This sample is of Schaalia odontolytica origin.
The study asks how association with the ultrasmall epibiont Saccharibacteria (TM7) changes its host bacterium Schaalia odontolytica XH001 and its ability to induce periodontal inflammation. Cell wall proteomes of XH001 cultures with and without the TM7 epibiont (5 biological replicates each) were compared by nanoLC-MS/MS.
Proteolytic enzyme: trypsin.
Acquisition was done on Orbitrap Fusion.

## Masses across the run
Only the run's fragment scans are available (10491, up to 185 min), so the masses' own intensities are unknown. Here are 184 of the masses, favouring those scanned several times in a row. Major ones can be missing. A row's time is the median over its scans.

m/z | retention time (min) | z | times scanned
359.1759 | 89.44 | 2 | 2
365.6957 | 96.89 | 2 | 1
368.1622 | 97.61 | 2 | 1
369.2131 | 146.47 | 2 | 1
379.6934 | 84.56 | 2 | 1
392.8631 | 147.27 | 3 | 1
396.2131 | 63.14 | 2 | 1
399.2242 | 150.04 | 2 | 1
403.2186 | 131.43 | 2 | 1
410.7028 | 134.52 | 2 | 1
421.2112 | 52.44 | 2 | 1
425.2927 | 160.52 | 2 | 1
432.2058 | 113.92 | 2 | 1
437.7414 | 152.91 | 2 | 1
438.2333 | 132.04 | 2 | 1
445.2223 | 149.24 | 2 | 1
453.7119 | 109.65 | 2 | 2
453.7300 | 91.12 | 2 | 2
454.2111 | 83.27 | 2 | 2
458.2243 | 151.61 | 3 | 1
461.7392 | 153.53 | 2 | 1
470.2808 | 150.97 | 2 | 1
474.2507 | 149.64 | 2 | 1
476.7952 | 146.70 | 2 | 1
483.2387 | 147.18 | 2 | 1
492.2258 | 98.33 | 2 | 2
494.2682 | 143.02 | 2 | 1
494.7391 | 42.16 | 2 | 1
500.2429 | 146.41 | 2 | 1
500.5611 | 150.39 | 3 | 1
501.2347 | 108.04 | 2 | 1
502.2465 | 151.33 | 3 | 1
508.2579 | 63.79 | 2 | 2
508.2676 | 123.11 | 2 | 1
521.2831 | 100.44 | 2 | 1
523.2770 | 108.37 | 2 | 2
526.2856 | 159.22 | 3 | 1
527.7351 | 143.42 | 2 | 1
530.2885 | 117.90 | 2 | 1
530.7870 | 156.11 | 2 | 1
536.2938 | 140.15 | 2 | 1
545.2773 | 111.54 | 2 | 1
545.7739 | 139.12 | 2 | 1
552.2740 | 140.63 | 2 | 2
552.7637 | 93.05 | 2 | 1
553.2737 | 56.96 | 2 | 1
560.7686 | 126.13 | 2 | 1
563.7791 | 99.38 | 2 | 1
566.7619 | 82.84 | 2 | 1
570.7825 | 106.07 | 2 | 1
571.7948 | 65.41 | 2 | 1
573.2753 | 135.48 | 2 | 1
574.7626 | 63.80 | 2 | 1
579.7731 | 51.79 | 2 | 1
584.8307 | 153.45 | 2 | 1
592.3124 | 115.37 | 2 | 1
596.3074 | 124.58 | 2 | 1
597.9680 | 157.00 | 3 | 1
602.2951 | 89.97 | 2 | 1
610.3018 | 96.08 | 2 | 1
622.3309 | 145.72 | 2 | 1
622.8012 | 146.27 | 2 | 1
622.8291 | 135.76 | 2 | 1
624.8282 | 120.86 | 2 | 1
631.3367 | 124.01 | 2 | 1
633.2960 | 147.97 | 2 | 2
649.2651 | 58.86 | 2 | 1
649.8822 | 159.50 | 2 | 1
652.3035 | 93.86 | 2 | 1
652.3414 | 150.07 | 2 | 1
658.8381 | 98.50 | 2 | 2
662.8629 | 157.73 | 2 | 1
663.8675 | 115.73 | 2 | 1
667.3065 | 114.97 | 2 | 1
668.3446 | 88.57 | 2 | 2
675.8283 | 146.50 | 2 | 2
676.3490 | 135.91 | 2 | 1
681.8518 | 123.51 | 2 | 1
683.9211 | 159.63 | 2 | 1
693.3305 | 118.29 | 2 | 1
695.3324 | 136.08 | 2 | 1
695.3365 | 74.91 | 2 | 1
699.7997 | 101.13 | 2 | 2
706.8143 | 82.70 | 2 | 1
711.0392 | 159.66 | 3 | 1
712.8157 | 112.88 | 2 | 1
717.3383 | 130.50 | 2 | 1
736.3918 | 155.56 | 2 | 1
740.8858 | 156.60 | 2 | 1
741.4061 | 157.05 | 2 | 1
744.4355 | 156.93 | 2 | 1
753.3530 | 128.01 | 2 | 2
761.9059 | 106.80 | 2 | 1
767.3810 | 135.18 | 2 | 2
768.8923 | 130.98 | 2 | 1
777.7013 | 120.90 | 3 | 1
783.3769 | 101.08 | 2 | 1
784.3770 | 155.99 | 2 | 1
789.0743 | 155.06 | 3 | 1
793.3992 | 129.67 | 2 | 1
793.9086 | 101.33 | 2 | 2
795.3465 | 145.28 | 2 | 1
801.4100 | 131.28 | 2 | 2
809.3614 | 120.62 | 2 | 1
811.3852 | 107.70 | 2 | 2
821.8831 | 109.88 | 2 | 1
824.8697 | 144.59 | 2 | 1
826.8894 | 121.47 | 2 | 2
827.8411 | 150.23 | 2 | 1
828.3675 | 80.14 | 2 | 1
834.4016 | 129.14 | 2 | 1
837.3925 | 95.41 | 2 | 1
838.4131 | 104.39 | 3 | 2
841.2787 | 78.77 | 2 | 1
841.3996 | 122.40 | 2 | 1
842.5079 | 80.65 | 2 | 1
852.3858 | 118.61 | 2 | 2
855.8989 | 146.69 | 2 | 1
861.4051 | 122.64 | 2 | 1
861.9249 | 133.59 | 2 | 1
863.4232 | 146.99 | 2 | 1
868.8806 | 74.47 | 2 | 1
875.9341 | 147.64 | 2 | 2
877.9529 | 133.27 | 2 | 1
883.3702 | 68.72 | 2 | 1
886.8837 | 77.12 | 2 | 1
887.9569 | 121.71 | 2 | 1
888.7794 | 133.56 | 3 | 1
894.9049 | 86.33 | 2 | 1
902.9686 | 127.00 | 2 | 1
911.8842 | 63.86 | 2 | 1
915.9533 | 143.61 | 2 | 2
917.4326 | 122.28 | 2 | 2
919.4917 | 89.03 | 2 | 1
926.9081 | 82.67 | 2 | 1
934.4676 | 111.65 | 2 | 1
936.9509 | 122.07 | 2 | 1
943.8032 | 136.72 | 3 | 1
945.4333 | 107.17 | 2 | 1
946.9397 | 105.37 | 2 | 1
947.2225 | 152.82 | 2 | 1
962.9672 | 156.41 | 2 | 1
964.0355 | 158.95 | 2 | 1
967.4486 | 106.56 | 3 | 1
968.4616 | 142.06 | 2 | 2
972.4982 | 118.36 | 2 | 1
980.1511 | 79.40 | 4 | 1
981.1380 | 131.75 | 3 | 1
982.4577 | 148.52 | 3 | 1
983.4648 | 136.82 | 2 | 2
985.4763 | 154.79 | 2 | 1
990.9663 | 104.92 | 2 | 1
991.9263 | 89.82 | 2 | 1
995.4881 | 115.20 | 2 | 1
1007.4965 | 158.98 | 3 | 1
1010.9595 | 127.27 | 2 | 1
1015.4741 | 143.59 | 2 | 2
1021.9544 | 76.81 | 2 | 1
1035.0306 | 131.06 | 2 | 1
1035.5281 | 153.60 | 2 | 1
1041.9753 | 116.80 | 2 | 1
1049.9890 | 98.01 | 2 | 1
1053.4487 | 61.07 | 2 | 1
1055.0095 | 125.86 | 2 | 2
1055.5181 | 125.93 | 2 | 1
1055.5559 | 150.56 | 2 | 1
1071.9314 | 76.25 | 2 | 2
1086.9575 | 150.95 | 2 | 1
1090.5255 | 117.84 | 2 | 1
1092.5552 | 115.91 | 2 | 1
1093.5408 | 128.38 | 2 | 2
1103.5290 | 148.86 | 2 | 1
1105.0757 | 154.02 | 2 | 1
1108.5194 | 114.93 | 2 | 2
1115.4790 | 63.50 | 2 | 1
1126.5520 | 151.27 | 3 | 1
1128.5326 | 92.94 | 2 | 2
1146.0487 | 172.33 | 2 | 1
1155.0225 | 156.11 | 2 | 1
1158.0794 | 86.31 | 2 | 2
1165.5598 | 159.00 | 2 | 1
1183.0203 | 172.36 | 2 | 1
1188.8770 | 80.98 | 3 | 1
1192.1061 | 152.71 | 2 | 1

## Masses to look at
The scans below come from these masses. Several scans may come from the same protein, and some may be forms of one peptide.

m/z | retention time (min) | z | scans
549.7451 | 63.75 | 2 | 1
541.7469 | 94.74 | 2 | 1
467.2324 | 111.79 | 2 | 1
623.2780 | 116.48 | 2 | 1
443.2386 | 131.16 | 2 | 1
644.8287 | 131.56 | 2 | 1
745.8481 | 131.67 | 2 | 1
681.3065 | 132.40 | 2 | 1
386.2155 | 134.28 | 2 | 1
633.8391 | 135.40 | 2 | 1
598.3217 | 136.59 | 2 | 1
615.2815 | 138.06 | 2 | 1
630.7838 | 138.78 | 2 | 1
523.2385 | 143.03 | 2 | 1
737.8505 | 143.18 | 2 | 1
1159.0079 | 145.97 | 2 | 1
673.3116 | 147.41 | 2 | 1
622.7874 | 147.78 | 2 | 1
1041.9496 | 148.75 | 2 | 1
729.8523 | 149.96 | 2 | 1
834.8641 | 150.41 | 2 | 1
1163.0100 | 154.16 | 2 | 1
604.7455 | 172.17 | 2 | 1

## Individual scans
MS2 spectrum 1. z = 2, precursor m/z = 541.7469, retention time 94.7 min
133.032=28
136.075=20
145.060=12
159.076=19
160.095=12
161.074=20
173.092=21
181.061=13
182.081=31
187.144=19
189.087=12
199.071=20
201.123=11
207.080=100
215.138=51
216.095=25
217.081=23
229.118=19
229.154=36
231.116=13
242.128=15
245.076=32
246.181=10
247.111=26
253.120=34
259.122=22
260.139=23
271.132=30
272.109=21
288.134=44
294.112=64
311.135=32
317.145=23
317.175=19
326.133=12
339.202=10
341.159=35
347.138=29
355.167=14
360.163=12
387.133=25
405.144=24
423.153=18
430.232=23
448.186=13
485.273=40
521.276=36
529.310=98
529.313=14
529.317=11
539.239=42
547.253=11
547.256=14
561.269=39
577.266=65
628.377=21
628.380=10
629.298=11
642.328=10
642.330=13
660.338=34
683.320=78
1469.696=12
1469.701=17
Leading candidate: LTSQMVESGM (prob. 99%)
Fragment matches:
- 207.080: y2
- 294.112: y3
- 215.138: b2
- 561.269: b5
- 660.338: b6
- 347.138: int. SQM
- 405.144: y4-H2O
- 430.232: b4
- 317.145: int. TSQ
- 187.144: a2
- 423.153: y4
- 448.186: int. TSQM
- 642.328: b6-H2O

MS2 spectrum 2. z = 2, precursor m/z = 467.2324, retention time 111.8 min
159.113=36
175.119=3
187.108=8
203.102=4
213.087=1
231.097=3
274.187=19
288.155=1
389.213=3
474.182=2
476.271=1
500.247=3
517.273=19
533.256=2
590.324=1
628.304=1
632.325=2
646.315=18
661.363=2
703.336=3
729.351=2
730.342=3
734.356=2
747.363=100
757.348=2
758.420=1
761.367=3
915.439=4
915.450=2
Leading candidate: SVTEQDVR (prob. 90%)
Fragment matches:
- 747.363: y6
- 159.113: a2
- 274.187: y2
- 517.273: y4
- 646.315: y5
- 187.108: b2
- 203.102: int. TE-CO
- 175.119: y1
- 231.097: int. TE
- 389.213: y3
- 500.247: y4-NH3
- 730.342: y6-NH3
- 474.182: int. TEQD
- 729.351: y6-H2O
- 628.304: y5-H2O
- 213.087: int. TE-H2O
- 288.155: b3

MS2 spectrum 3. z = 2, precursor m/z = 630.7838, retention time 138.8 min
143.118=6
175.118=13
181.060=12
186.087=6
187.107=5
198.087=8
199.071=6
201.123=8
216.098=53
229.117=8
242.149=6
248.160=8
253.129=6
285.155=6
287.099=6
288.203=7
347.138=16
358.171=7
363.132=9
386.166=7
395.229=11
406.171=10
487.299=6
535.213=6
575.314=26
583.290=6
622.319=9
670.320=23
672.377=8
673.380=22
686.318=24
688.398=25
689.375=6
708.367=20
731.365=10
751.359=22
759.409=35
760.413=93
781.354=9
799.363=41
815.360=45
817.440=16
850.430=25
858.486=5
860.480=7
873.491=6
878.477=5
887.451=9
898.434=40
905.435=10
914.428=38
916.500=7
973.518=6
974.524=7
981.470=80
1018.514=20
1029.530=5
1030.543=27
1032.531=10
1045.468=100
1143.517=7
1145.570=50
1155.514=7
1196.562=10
Leading candidate: SQM[Oxidation]VESGMFTK (prob. 95%); alternatively SQMVESGM[Oxidation]FTK (prob. 5%)
Fragment matches, assuming the first:
- 1045.468: y9
- 981.470: y9-CH4SO
- 216.098: b2
- 799.363: y7
- 898.434: y8
- 670.320: y6
- 395.229: y3
- 363.132: b3
- 781.354: y7-H2O
- 198.087: b2-H2O
- 248.160: y2
- 1155.514: y10-H2O
- 583.290: y5
- 199.071: b2-NH3

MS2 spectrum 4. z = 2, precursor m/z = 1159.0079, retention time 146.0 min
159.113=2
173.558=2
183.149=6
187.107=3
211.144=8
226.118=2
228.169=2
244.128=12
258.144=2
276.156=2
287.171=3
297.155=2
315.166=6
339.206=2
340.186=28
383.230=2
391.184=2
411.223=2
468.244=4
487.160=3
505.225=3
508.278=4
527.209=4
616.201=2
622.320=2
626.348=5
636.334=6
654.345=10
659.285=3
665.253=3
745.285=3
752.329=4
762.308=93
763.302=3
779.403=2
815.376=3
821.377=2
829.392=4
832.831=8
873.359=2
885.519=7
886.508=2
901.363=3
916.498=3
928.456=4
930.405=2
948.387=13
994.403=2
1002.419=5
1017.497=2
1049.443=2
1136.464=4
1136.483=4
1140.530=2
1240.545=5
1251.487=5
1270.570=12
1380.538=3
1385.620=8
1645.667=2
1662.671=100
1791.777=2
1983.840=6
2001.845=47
Leading candidate: VGVPLEEGQEDDTWPC[Carbamidomethyl]NDEK (prob. 90%)
Fragment matches:
- 762.308: y6
- 340.186: int. PLE
- 948.387: y7
- 665.253: y5
- 745.285: y6-NH3
- 505.225: y4
- 487.160: int. PC[Carbamidomethyl]ND
- 1049.443: y8
- 228.169: a3
- 258.144: y2-H2O
- 391.184: y3
- 616.201: int. PC[Carbamidomethyl]NDE
- 276.156: y2

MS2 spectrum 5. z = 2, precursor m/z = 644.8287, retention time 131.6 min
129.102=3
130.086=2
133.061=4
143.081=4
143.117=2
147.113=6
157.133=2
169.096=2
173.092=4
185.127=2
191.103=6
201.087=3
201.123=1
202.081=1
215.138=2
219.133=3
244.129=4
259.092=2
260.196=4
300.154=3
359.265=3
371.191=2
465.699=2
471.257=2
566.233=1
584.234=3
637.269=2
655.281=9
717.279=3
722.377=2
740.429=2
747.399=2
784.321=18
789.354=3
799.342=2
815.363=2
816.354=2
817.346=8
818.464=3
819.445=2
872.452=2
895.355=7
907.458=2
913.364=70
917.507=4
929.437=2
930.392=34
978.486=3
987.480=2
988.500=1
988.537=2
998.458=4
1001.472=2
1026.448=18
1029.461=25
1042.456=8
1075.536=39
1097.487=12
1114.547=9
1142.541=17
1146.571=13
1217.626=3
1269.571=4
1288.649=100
Leading candidate: AAAPANAPEDVIK plus a sodium ion in place of a proton (+21.982 Da), site not determined (prob. 90%)
Fragment matches:
- 1288.649: p
- 913.364: b10-NH3
- 1075.536: y10
- 930.392: b10
- 1029.461: b11
- 1142.541: b12
- 1146.571: y11
- 1114.547: a12
- 147.113: y1
- 143.081: b2
- 260.196: y2
- 359.265: y3
- 978.486: y9
- 129.102: y1-H2O
- 1217.626: y12
- 130.086: y1-NH3
- 169.096: int. AP
- 907.458: y8
- 722.377: y6
- 1001.472: a11
- 815.363: b9

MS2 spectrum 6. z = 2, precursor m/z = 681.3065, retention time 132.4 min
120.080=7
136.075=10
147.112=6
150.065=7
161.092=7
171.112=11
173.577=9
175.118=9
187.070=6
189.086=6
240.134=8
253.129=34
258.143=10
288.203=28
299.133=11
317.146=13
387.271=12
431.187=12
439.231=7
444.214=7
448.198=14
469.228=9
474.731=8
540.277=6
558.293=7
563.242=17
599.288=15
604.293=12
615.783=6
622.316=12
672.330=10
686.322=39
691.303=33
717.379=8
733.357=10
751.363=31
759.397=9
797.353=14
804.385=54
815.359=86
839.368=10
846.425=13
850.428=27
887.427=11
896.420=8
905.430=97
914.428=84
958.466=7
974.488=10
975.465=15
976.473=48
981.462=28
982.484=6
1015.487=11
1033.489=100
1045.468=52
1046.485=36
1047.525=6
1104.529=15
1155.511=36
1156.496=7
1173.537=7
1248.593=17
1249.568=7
Leading candidate: TSQMVESGM[Oxidation]FTK (prob. 99%)
Fragment matches:
- 815.359: y7
- 914.428: y8
- 1045.468: y9
- 686.322: y6
- 1155.511: y10-H2O
- 751.363: y7-CH4SO
- 850.428: y8-CH4SO
- 599.288: y5
- 797.353: y7-H2O
- 317.146: b3
- 622.316: y6-CH4SO
- 299.133: b3-H2O
- 896.420: y8-H2O
- 1156.496: y10-NH3
- 1173.537: y10
- 120.080: imm F
- 161.092: a2
- 189.086: b2
- 147.112: y1

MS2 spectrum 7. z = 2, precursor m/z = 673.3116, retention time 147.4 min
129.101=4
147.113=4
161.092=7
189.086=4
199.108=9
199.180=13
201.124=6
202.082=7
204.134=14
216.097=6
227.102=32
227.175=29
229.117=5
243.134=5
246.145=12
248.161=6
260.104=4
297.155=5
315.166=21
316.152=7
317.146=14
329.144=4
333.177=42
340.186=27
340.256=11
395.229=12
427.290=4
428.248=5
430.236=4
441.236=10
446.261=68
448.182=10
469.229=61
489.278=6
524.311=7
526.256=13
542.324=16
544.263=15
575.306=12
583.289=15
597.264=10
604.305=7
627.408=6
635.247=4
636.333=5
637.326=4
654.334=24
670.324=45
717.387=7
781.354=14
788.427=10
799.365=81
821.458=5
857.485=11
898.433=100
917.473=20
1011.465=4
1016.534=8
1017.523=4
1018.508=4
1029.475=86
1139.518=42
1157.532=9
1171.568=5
Relative to scan 6, the neutral mass is about 15.99 Da lighter. Recurring here: that scan's b2, b3 and y1. Moved by the same mass: scan 6's y5 to 583.289, y6 to 670.324, y7 to 799.365, y8 to 898.433, y9 to 1029.475.
Leading candidate: TSQMVESGMFTK (prob. 99%)
Fragment matches:
- 898.433: y8
- 1029.475: y9
- 799.365: y7
- 670.324: y6
- 1139.518: y10-H2O
- 583.289: y5
- 781.354: y7-H2O
- 317.146: b3
- 395.229: y3
- 448.182: b4
- 1157.532: y10
- 316.152: int. VES
- 161.092: a2
- 248.161: y2
- 201.124: int. VE-CO
- 216.097: int. SQ
- 229.117: int. VE
- 1011.465: y9-H2O
- 189.086: b2
- 129.101: y1-H2O
- 147.113: y1
- 260.104: int. QM

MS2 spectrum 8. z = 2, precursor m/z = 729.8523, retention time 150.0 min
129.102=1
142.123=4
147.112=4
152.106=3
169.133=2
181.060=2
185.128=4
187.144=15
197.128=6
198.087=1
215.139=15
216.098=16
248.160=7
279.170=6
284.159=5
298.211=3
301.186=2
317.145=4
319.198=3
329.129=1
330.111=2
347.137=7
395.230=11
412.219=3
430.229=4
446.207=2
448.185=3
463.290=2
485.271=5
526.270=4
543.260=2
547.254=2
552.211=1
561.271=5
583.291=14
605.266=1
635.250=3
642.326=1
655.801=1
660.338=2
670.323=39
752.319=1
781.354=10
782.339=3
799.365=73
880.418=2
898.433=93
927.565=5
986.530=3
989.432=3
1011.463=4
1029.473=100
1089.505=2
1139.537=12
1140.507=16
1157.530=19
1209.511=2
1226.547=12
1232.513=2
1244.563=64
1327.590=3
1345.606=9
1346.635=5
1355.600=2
Relative to scan 7, the neutral mass is about 113.08 Da heavier. Shared peaks include that scan's y2, y3, y5, y6, y7, y8, y9 and y10. Moved by the same mass: scan 7's b3 to 430.229 (b4 here), b4 to 561.271 (b5 here).
Leading candidate: LTSQMVESGMFTK (prob. 99%)
Fragment matches:
- 1029.473: y9
- 898.433: y8
- 799.365: y7
- 1244.563: y11
- 670.323: y6
- 1157.530: y10
- 216.098: int. SQ
- 1140.507: y10-NH3
- 187.144: a2
- 215.139: b2
- 583.291: y5
- 1226.547: y11-H2O
- 395.230: y3
- 781.354: y7-H2O
- 1345.606: y12
- 347.137: int. SQM
- 248.160: y2
- 197.128: b2-H2O
- 561.271: b5
- 284.159: b3-H2O
- 1011.463: y9-H2O
- 317.145: int. TSQ
- 430.229: b4
- 147.112: y1
- 526.270: y4
- 448.185: int. TSQM
- 412.219: b4-H2O
- 1327.590: y12-H2O
- 782.339: y7-NH3
- 880.418: y8-H2O
- 446.207: int. SQMV
- 660.338: b6
- 543.260: b5-H2O
- 129.102: y1-H2O
- 198.087: int. SQ-H2O
- 642.326: b6-H2O
- 329.129: int. SQM-H2O

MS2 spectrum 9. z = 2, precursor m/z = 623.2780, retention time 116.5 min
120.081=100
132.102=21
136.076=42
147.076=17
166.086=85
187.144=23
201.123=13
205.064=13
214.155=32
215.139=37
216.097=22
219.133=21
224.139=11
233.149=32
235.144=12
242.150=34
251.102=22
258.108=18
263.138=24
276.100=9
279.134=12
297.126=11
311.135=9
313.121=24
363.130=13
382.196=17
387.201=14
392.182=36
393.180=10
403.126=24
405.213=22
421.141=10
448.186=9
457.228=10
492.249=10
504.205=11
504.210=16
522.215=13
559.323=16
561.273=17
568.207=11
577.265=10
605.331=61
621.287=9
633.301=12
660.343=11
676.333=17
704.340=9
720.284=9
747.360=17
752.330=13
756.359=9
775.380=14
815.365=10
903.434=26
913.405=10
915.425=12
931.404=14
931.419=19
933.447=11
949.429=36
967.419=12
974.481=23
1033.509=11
Against scan 1, the neutral mass is about 163.06 Da heavier. Shared peaks include scan 1's b2, b5 and b6.
Leading candidate: LTSQMVESGM[Oxidation]F (prob. 65%); alternatively LTSQM[Oxidation]VESGMF (prob. 30%)
Fragment matches, assuming the first:
- 120.081: imm F
- 166.086: y1
- 215.139: b2
- 313.121: y2
- 187.144: a2
- 561.273: b5
- 752.330: y7-CH4SO
- 915.425: b9-H2O
- 967.419: y9-CH4SO
- 568.207: y5-H2O
- 660.343: b6
- 933.447: b9
- 393.180: y4-CH4SO
- 421.141: int. ESGM[Oxidation]
- 621.287: y6-CH4SO
- 448.186: int. TSQM

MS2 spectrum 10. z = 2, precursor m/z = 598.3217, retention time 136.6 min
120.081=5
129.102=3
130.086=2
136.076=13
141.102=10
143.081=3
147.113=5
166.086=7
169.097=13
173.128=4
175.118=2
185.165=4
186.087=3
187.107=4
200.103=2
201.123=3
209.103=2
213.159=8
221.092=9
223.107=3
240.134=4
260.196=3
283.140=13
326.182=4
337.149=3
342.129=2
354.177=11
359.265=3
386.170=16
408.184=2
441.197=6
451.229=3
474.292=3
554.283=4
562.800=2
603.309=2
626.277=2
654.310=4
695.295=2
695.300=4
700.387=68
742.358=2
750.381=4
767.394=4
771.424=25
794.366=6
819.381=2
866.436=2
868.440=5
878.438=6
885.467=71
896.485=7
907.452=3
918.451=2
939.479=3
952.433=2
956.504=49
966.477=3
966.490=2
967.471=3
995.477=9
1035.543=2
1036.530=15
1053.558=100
Relative to scan 5, the neutral mass is about 93.01 Da lighter. The peaks in common include scan 5's b2, y1, y2 and y3. Shifted by that mass: that scan's y9 to 885.467 (y8 here), y11 to 1053.558 (y10 here).
Leading candidate: AAPANAPEDVIK (prob. 99%)
Fragment matches:
- 1053.558: y10
- 885.467: y8
- 700.387: y6
- 956.504: y9
- 771.424: y7
- 1036.530: y10-NH3
- 169.097: int. AP
- 283.140: int. PAN
- 354.177: int. APAN
- 141.102: int. AP-CO
- 213.159: int. VI
- 441.197: int. PEDV
- 147.113: y1
- 868.440: y8-NH3
- 185.165: int. VI-CO
- 554.283: y11-NH3++
- 240.134: b3
- 474.292: y4
- 451.229: int. PANAP
- 359.265: y3
- 939.479: y9-NH3
- 186.087: int. AN
- 260.196: y2
- 129.102: y1-H2O
- 143.081: b2
- 1035.543: y10-H2O
- 408.184: b5-NH3
- 562.800: y11++
- 130.086: y1-NH3
- 342.129: int. PED

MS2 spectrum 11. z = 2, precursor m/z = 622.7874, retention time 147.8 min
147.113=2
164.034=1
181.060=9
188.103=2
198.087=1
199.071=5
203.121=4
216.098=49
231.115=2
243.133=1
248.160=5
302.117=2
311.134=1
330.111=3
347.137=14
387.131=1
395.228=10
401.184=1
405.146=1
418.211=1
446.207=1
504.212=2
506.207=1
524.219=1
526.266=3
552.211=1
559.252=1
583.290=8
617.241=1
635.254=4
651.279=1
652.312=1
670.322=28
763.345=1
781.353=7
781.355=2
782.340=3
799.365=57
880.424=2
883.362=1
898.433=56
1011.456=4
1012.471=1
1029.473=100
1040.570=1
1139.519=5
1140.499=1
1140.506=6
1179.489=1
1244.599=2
Compared with scan 3, this peptide measures about 15.99 Da lighter. Recurring here: that scan's b2, y2, y3, y5, y6, y7 and y8. Shifted by that mass: that scan's b3 to 347.137, y9 to 1029.473.
Leading candidate: SQMVESGMFTK (prob. 99%)
Fragment matches:
- 1029.473: y9
- 799.365: y7
- 898.433: y8
- 216.098: b2
- 670.322: y6
- 347.137: b3
- 395.228: y3
- 583.290: y5
- 1140.506: y10-NH3
- 248.160: y2
- 1139.519: y10-H2O
- 199.071: b2-NH3
- 1011.456: y9-H2O
- 203.121: int. MV-CO
- 330.111: b3-NH3
- 526.266: y4
- 782.340: y7-NH3
- 147.113: y1
- 781.355: y7-H2O
- 231.115: int. MV
- 880.424: y8-H2O
- 188.103: a2
- 198.087: b2-H2O
- 652.312: y6-H2O
- 446.207: b4
- 418.211: a4
- 405.146: int. ESGM

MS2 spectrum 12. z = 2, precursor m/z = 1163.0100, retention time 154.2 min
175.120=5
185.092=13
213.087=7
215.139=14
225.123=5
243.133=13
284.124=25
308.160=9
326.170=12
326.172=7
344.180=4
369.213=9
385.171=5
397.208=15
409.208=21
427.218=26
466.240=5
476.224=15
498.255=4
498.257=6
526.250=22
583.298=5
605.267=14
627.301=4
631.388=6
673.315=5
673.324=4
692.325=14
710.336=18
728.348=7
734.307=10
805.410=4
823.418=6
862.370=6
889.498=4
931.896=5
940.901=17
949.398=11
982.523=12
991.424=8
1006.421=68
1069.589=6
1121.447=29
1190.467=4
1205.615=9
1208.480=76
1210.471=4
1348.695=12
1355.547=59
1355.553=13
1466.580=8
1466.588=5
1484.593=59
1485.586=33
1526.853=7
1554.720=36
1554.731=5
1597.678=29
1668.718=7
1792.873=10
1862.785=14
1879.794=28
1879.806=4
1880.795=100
Leading candidate: ELTTPDAIEFSDGSQEEWDR (prob. 99%)
Fragment matches:
- 1880.795: y16
- 1208.480: y10
- 1006.421: y8
- 1355.547: y11
- 1484.593: y12
- 1485.586: y12 13C
- 1121.447: y9
- 1597.678: y13
- 427.218: b4-H2O
- 284.124: int. PDA
- 526.250: int. PDAIE
- 710.336: b7-H2O
- 940.901: y16++
- 397.208: int. PDAI
- 476.224: y3
- 215.139: a2
- 1862.785: y16-H2O
- 605.267: y4
- 243.133: b2
- 185.092: int. PD-CO
- 326.170: b3-H2O
- 949.398: y7
- 734.307: y5
- 1466.580: y12-H2O
- 991.424: y17++
- 1668.718: y14
- 213.087: int. PD
- 728.348: b7
- 862.370: y6
- 823.418: b8-H2O
- 385.171: int. TPDA
- 175.120: y1
- 673.315: int. PDAIEF
- 225.123: b2-H2O
- 931.896: y16-H2O++
- 344.180: b3
- 1190.467: y10-H2O

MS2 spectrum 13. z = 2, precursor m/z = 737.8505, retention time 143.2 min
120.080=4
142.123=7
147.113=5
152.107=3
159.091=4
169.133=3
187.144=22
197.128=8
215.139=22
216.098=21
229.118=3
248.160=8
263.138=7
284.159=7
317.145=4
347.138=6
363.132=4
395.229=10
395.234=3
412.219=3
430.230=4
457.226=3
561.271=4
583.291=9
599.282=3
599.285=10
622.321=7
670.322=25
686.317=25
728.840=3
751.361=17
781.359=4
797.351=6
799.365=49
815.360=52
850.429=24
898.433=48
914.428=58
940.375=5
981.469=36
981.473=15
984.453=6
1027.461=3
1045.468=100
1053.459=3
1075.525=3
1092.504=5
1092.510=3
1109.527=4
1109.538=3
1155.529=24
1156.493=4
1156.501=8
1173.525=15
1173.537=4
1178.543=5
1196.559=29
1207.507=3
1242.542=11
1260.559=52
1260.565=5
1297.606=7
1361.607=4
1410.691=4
Relative to scan 8, this peptide measures about 16.00 Da heavier. Recurring here: scan 8's b2, b4, b5, y1, y2 and y3. Moved by the same mass: scan 8's y5 to 599.285, y6 to 686.317, y7 to 815.360, y8 to 914.428, y9 to 1045.468.
Leading candidate: LTSQMVESGM[Oxidation]FTK (prob. 99%)
Fragment matches:
- 1045.468: y9
- 914.428: y8
- 1260.559: y11
- 815.360: y7
- 981.469: y9-CH4SO
- 1196.559: y11-CH4SO
- 686.317: y6
- 850.429: y8-CH4SO
- 187.144: a2
- 215.139: b2
- 216.098: int. SQ
- 751.361: y7-CH4SO
- 1173.525: y10
- 1242.542: y11-H2O
- 395.229: y3
- 599.285: y5
- 248.160: y2
- 197.128: b2-H2O
- 1156.501: y10-NH3
- 622.321: y6-CH4SO
- 284.159: b3-H2O
- 1297.606: y12-CH4SO
- 347.138: int. SQM
- 797.351: y7-H2O
- 147.113: y1
- 561.271: b5
- 1361.607: y12
- 317.145: int. TSQ
- 1109.527: y10-CH4SO
- 430.230: b4
- 120.080: imm F
- 728.840: p-H2O++
- 1027.461: y9-H2O
- 412.219: b4-H2O
- 229.118: int. VE

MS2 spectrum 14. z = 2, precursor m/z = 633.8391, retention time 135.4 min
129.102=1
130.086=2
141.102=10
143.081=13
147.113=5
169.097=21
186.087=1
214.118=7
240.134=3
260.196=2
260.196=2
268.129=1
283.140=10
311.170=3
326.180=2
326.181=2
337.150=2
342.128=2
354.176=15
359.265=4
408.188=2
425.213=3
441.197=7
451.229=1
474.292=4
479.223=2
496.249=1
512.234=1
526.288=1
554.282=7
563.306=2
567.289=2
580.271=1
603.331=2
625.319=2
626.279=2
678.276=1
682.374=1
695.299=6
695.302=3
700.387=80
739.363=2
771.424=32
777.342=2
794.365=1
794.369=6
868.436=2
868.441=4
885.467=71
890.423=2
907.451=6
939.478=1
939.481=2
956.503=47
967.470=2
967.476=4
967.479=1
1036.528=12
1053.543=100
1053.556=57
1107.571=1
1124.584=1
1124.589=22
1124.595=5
Relative to scan 5, this peptide measures about 21.98 Da lighter. Shared peaks include scan 5's b2, y1, y2 and y3. Moved by the same mass: that scan's y6 to 700.387, y8 to 885.467, y9 to 956.503, y10 to 1053.556, y11 to 1124.595.
Leading candidate: AAAPANAPEDVIK (prob. 99%)
Fragment matches:
- 700.387: y6
- 885.467: y8
- 1053.556: y10
- 956.503: y9
- 771.424: y7
- 169.097: int. AP
- 354.176: int. APAN
- 143.081: b2
- 1036.528: y10-NH3
- 283.140: int. PAN
- 141.102: int. AP-CO
- 441.197: int. PEDV
- 554.282: y11-NH3++
- 214.118: b3
- 147.113: y1
- 1124.595: y11
- 359.265: y3
- 868.441: y8-NH3
- 474.292: y4
- 240.134: int. AAP
- 311.170: b4
- 479.223: b6-NH3
- 625.319: p-NH3++
- 130.086: y1-NH3
- 342.128: int. PED
- 567.289: b7
- 260.196: y2
- 603.331: y5
- 451.229: int. PANAP
- 580.271: int. PANAPE
- 129.102: y1-H2O
- 1107.571: y11-NH3
- 682.374: y6-H2O
- 939.478: y9-NH3
- 496.249: b6
- 186.087: int. AN

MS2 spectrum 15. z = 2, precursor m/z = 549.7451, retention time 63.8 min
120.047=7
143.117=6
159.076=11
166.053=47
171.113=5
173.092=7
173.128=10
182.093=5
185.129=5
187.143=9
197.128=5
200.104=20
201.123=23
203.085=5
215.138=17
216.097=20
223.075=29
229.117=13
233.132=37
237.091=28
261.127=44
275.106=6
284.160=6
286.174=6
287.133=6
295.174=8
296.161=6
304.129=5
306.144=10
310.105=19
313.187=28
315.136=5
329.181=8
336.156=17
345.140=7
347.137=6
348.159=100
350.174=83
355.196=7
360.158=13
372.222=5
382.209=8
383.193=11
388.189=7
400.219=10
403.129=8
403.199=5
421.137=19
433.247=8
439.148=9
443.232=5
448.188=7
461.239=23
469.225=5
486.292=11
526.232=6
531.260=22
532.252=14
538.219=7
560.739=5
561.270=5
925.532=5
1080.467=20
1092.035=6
Against scan 1, the neutral mass is about 16.00 Da heavier. Shared peaks include that scan's b2 and b5. Shifted by that mass: scan 1's y2 to 223.075, y3 to 310.105, y4 to 439.148.
Leading candidate: LTSQMVESGM[Oxidation] (prob. 99%)
Fragment matches:
- 166.053: y1
- 223.075: y2
- 310.105: y3
- 421.137: y4-H2O
- 215.138: b2
- 159.076: y2-CH4SO
- 187.143: a2
- 439.148: y4
- 538.219: y5
- 284.160: b3-H2O
- 561.270: b5
- 197.128: b2-H2O

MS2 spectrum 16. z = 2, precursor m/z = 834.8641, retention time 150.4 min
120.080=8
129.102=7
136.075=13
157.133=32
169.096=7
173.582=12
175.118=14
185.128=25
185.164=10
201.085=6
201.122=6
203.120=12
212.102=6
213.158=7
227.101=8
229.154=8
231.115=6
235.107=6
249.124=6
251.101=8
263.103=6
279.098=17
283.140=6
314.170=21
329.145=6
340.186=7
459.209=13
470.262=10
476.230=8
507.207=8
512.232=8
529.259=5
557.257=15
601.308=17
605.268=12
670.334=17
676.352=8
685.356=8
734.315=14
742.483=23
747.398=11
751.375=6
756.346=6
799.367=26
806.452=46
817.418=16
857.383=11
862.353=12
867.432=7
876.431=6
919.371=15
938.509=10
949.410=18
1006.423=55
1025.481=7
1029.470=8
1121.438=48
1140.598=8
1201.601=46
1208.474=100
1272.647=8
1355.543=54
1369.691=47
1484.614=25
Against scan 12, the neutral mass is about 656.29 Da lighter. Shared peaks include that scan's y5, y6, y7, y8, y9, y10, y11 and y12.
Leading candidate: AIEFSDGSQEEWDR (prob. 99%)
Fragment matches:
- 1208.474: y10
- 1006.423: y8
- 1355.543: y11
- 1121.438: y9
- 157.133: a2
- 185.128: b2
- 1484.614: y12
- 314.170: b3
- 949.410: y7
- 734.315: y5
- 175.118: y1
- 862.353: y6
- 605.268: y4
- 120.080: imm F
- 476.230: y3
- 235.107: int. FS

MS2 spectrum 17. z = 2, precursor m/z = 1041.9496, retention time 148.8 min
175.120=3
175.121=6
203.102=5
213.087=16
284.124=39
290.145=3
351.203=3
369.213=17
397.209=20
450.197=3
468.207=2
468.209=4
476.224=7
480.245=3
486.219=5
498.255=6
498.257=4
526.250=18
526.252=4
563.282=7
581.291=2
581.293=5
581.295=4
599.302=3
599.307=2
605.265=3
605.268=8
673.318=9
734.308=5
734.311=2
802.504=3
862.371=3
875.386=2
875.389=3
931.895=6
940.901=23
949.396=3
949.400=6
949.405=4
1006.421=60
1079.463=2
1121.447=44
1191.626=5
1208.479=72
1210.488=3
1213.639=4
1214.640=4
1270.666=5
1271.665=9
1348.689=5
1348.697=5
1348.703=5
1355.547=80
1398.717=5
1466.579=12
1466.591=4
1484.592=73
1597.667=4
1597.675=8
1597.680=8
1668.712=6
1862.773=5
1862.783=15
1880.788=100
Against scan 12, this peptide measures about 242.12 Da lighter. The peaks in common include scan 12's y9, y10, y11, y12, y13, y14, y16 and y16++. Shifted by that mass: scan 12's b7 to 486.219 (b5 here).
Leading candidate: TTPDAIEFSDGSQEEWDR (prob. 99%)
Fragment matches:
- 1880.788: y16
- 1355.547: y11
- 1484.592: y12
- 1208.479: y10
- 1006.421: y8
- 1121.447: y9
- 284.124: int. PDA
- 940.901: y16++
- 397.209: int. PDAI
- 526.250: int. PDAIE
- 213.087: int. PD
- 1862.783: y16-H2O
- 1466.579: y12-H2O
- 673.318: int. PDAIEF
- 605.268: y4
- 1597.675: y13
- 476.224: y3
- 931.895: y16-H2O++
- 949.400: y7
- 1668.712: y14
- 486.219: b5
- 203.102: b2
- 581.293: b6-H2O
- 468.209: b5-H2O
- 290.145: y2
- 862.371: y6
- 175.120: y1
- 599.302: b6
- 734.311: y5

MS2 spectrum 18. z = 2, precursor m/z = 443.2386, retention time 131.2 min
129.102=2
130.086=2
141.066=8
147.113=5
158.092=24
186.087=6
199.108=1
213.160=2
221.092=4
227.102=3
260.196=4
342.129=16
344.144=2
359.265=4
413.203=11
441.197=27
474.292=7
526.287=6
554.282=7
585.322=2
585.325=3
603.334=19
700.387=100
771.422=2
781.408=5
Relative to scan 10, this peptide measures about 310.17 Da lighter. The peaks in common include scan 10's y1, y2, y3, y4, y6 and y7.
Leading candidate: NAPEDVIK (prob. 99%)
Fragment matches:
- 700.387: y6
- 441.197: int. PEDV
- 158.092: a2
- 603.334: y5
- 342.129: int. PED
- 554.282: int. PEDVI
- 474.292: y4
- 186.087: b2
- 147.113: y1
- 260.196: y2
- 359.265: y3
- 227.102: int. PE
- 585.325: y5-H2O
- 344.144: int. EDV
- 129.102: y1-H2O
- 771.422: y7
- 130.086: y1-NH3
- 213.160: int. VI
- 199.108: int. PE-CO

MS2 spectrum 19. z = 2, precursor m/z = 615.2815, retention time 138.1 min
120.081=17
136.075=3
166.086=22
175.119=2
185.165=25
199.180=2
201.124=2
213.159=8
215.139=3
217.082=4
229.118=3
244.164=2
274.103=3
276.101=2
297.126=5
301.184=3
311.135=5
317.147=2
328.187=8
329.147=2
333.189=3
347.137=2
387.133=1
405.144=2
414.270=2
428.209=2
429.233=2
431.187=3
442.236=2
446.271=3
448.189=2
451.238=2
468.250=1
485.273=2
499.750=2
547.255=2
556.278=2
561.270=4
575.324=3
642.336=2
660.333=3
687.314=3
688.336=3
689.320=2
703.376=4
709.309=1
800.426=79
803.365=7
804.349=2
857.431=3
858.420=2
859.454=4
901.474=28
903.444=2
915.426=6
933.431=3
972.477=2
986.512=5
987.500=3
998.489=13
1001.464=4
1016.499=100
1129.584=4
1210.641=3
Against scan 1, the neutral mass is about 147.07 Da heavier. The peaks in common include that scan's b2, b5 and b6.
Leading candidate: LTSQMVESGMF (prob. 80%)
Fragment matches:
- 166.086: y1
- 120.081: imm F
- 915.426: b9-H2O
- 297.126: y2
- 561.270: b5
- 933.431: b9
- 660.333: b6
- 215.139: b2

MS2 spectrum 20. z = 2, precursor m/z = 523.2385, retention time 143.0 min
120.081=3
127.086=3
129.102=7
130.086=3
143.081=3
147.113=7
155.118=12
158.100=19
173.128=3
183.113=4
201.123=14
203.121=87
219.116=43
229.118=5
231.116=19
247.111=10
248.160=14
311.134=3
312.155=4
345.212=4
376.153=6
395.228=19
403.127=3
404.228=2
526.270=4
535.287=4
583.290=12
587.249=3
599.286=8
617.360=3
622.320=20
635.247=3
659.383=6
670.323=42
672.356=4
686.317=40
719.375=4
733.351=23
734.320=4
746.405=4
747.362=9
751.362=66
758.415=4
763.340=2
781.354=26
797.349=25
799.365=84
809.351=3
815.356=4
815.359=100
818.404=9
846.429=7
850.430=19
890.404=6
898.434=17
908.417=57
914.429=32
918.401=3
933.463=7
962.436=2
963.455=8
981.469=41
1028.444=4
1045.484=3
Compared with scan 3, this peptide measures about 215.09 Da lighter. Shared peaks include scan 3's y2, y3, y5, y6, y7 and y8.
Leading candidate: M[Oxidation]VESGMFTK (prob. 99%)
Fragment matches:
- 799.365: y7
- 219.116: a2
- 670.323: y6
- 781.354: y7-H2O
- 395.228: y3
- 898.434: y8
- 248.160: y2
- 583.290: y5
- 247.111: b2
- 147.113: y1
- 129.102: y1-H2O
- 376.153: b3
- 734.320: b7-CH4SO
- 526.270: y4
- 312.155: b3-CH4SO
- 183.113: b2-CH4SO
- 120.081: imm F
- 587.249: b6-CH4SO
- 130.086: y1-NH3

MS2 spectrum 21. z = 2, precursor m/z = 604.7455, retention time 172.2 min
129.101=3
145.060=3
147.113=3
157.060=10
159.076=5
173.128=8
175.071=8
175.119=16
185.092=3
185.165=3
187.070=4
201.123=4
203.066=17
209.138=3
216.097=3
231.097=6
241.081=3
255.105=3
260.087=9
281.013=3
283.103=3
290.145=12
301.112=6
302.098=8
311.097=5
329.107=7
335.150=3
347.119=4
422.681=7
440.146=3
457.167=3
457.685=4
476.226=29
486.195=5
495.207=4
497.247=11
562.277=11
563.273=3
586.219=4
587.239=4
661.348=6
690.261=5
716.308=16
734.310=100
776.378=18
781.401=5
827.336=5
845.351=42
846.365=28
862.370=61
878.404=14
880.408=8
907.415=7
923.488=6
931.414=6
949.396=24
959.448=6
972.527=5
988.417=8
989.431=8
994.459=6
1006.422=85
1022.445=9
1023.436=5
Compared with scan 16, the neutral mass is about 460.24 Da lighter. The peaks in common include scan 16's y1, y3, y5, y6, y7 and y8.
Leading candidate: SDGSQEEWDR (prob. 99%)
Fragment matches:
- 734.310: y5
- 1006.422: y8
- 862.370: y6
- 476.226: y3
- 949.396: y7
- 203.066: b2
- 175.119: y1
- 290.145: y2
- 260.087: b3
- 988.417: y8-H2O
- 175.071: a2
- 329.107: b4-H2O
- 422.681: y6-H2O++
- 347.119: b4
- 457.167: b5-H2O
- 145.060: int. GS
- 216.097: int. SQ

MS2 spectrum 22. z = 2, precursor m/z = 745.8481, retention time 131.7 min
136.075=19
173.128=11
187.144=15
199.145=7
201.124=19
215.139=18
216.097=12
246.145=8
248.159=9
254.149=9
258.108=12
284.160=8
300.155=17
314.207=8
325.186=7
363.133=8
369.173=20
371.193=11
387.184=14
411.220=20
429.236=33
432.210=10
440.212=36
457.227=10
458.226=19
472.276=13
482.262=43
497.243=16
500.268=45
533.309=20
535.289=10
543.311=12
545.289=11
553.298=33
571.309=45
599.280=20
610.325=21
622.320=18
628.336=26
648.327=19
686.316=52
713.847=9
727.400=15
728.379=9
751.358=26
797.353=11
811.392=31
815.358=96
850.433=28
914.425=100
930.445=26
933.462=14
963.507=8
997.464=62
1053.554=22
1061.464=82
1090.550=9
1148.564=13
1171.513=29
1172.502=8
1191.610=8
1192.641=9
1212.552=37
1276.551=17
Against scan 13, this peptide measures about 16.00 Da heavier. Recurring here: that scan's b2, y2, y5, y6, y7 and y8. Moved by the same mass: that scan's y9 to 1061.464, y11 to 1276.551.
Leading candidate: LTSQM[Oxidation]VESGM[Oxidation]FTK (prob. 99%)
Fragment matches:
- 914.425: y8
- 815.358: y7
- 1061.464: y9
- 997.464: y9-CH4SO
- 686.316: y6
- 1212.552: y11-CH4SO
- 1171.513: y10-H2O
- 850.433: y8-CH4SO
- 751.358: y7-CH4SO
- 599.280: y5
- 622.320: y6-CH4SO
- 215.139: b2
- 1276.551: y11
- 187.144: a2
- 797.353: y7-H2O
- 535.289: y5-CH4SO
- 248.159: y2
- 713.847: p-CH4SO++
- 363.133: int. SQM[Oxidation]
- 1172.502: y10-NH3
- 284.160: b3-H2O

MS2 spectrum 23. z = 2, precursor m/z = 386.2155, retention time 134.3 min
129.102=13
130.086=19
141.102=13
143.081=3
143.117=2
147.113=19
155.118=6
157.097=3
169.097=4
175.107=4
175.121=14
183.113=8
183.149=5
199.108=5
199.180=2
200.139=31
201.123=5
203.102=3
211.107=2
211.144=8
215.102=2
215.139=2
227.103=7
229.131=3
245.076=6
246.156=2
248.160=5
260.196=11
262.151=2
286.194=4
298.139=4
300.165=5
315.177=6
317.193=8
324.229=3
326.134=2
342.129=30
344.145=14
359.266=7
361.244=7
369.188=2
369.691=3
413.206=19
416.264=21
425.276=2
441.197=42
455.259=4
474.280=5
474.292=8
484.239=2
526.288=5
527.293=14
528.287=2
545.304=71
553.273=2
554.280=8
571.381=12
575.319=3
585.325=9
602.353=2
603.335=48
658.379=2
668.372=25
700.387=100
Compared with scan 18, the neutral mass is about 114.05 Da lighter. Recurring here: that scan's y1, y2, y3, y4, y5 and y6.
Leading candidate: APEDVIK (prob. 99%)
Fragment matches:
- 700.387: y6
- 603.335: y5
- 441.197: int. PEDV
- 342.129: int. PED
- 130.086: y1-NH3
- 147.113: y1
- 344.145: int. EDV
- 129.102: y1-H2O
- 141.102: a2
- 260.196: y2
- 585.325: y5-H2O
- 474.292: y4
- 554.280: int. PEDVI
- 359.266: y3
- 169.097: b2
- 298.139: b3
- 326.134: int. EDV-H2O

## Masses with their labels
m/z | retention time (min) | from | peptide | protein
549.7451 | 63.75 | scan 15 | LTSQMVESGM[Oxidation] | pckG
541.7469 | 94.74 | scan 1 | LTSQMVESGM | pckG
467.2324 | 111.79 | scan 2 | SVTEQDVR | pckG
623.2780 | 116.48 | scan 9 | LTSQMVESGM[Oxidation]F (site uncertain) | pckG
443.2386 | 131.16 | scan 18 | NAPEDVIK | pckG
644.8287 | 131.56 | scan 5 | AAAPANAPEDVIK, carrying a sodium ion in place of a proton (+21.982 Da) at an undetermined site | pckG
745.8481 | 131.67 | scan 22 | LTSQM[Oxidation]VESGM[Oxidation]FTK | pckG
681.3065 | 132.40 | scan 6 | TSQMVESGM[Oxidation]FTK | pckG
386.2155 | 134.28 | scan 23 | APEDVIK | pckG
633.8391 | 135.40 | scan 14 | AAAPANAPEDVIK | pckG
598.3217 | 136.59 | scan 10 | AAPANAPEDVIK | pckG
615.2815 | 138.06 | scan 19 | LTSQMVESGMF (uncertain) | pckG, if the peptide is right
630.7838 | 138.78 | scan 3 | SQM[Oxidation]VESGMFTK (site uncertain) | pckG
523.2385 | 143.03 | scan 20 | M[Oxidation]VESGMFTK | pckG
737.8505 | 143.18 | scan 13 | LTSQMVESGM[Oxidation]FTK | pckG
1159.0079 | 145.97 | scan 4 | VGVPLEEGQEDDTWPC[Carbamidomethyl]NDEK | a variant or close relative of pckG
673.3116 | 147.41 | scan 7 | TSQMVESGMFTK | pckG
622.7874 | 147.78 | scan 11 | SQMVESGMFTK | pckG
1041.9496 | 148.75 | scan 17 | TTPDAIEFSDGSQEEWDR | pckG
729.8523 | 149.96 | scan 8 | LTSQMVESGMFTK | pckG
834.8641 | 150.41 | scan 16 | AIEFSDGSQEEWDR | pckG
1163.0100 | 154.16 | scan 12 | ELTTPDAIEFSDGSQEEWDR | pckG
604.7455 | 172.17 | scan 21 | SDGSQEEWDR | pckG

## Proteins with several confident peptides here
- Scans 1, 2, 3, 4, 5, 6, 7, 8, 9, 10, 11, 12, 13, 14, 15, 16, 17, 18, 20, 21, 22 and 23: 16 peptides of Phosphoenolpyruvate carboxykinase [GTP] (pckG, A0A0V8RYG4) or of its close relatives. Scan 19 may belong here too.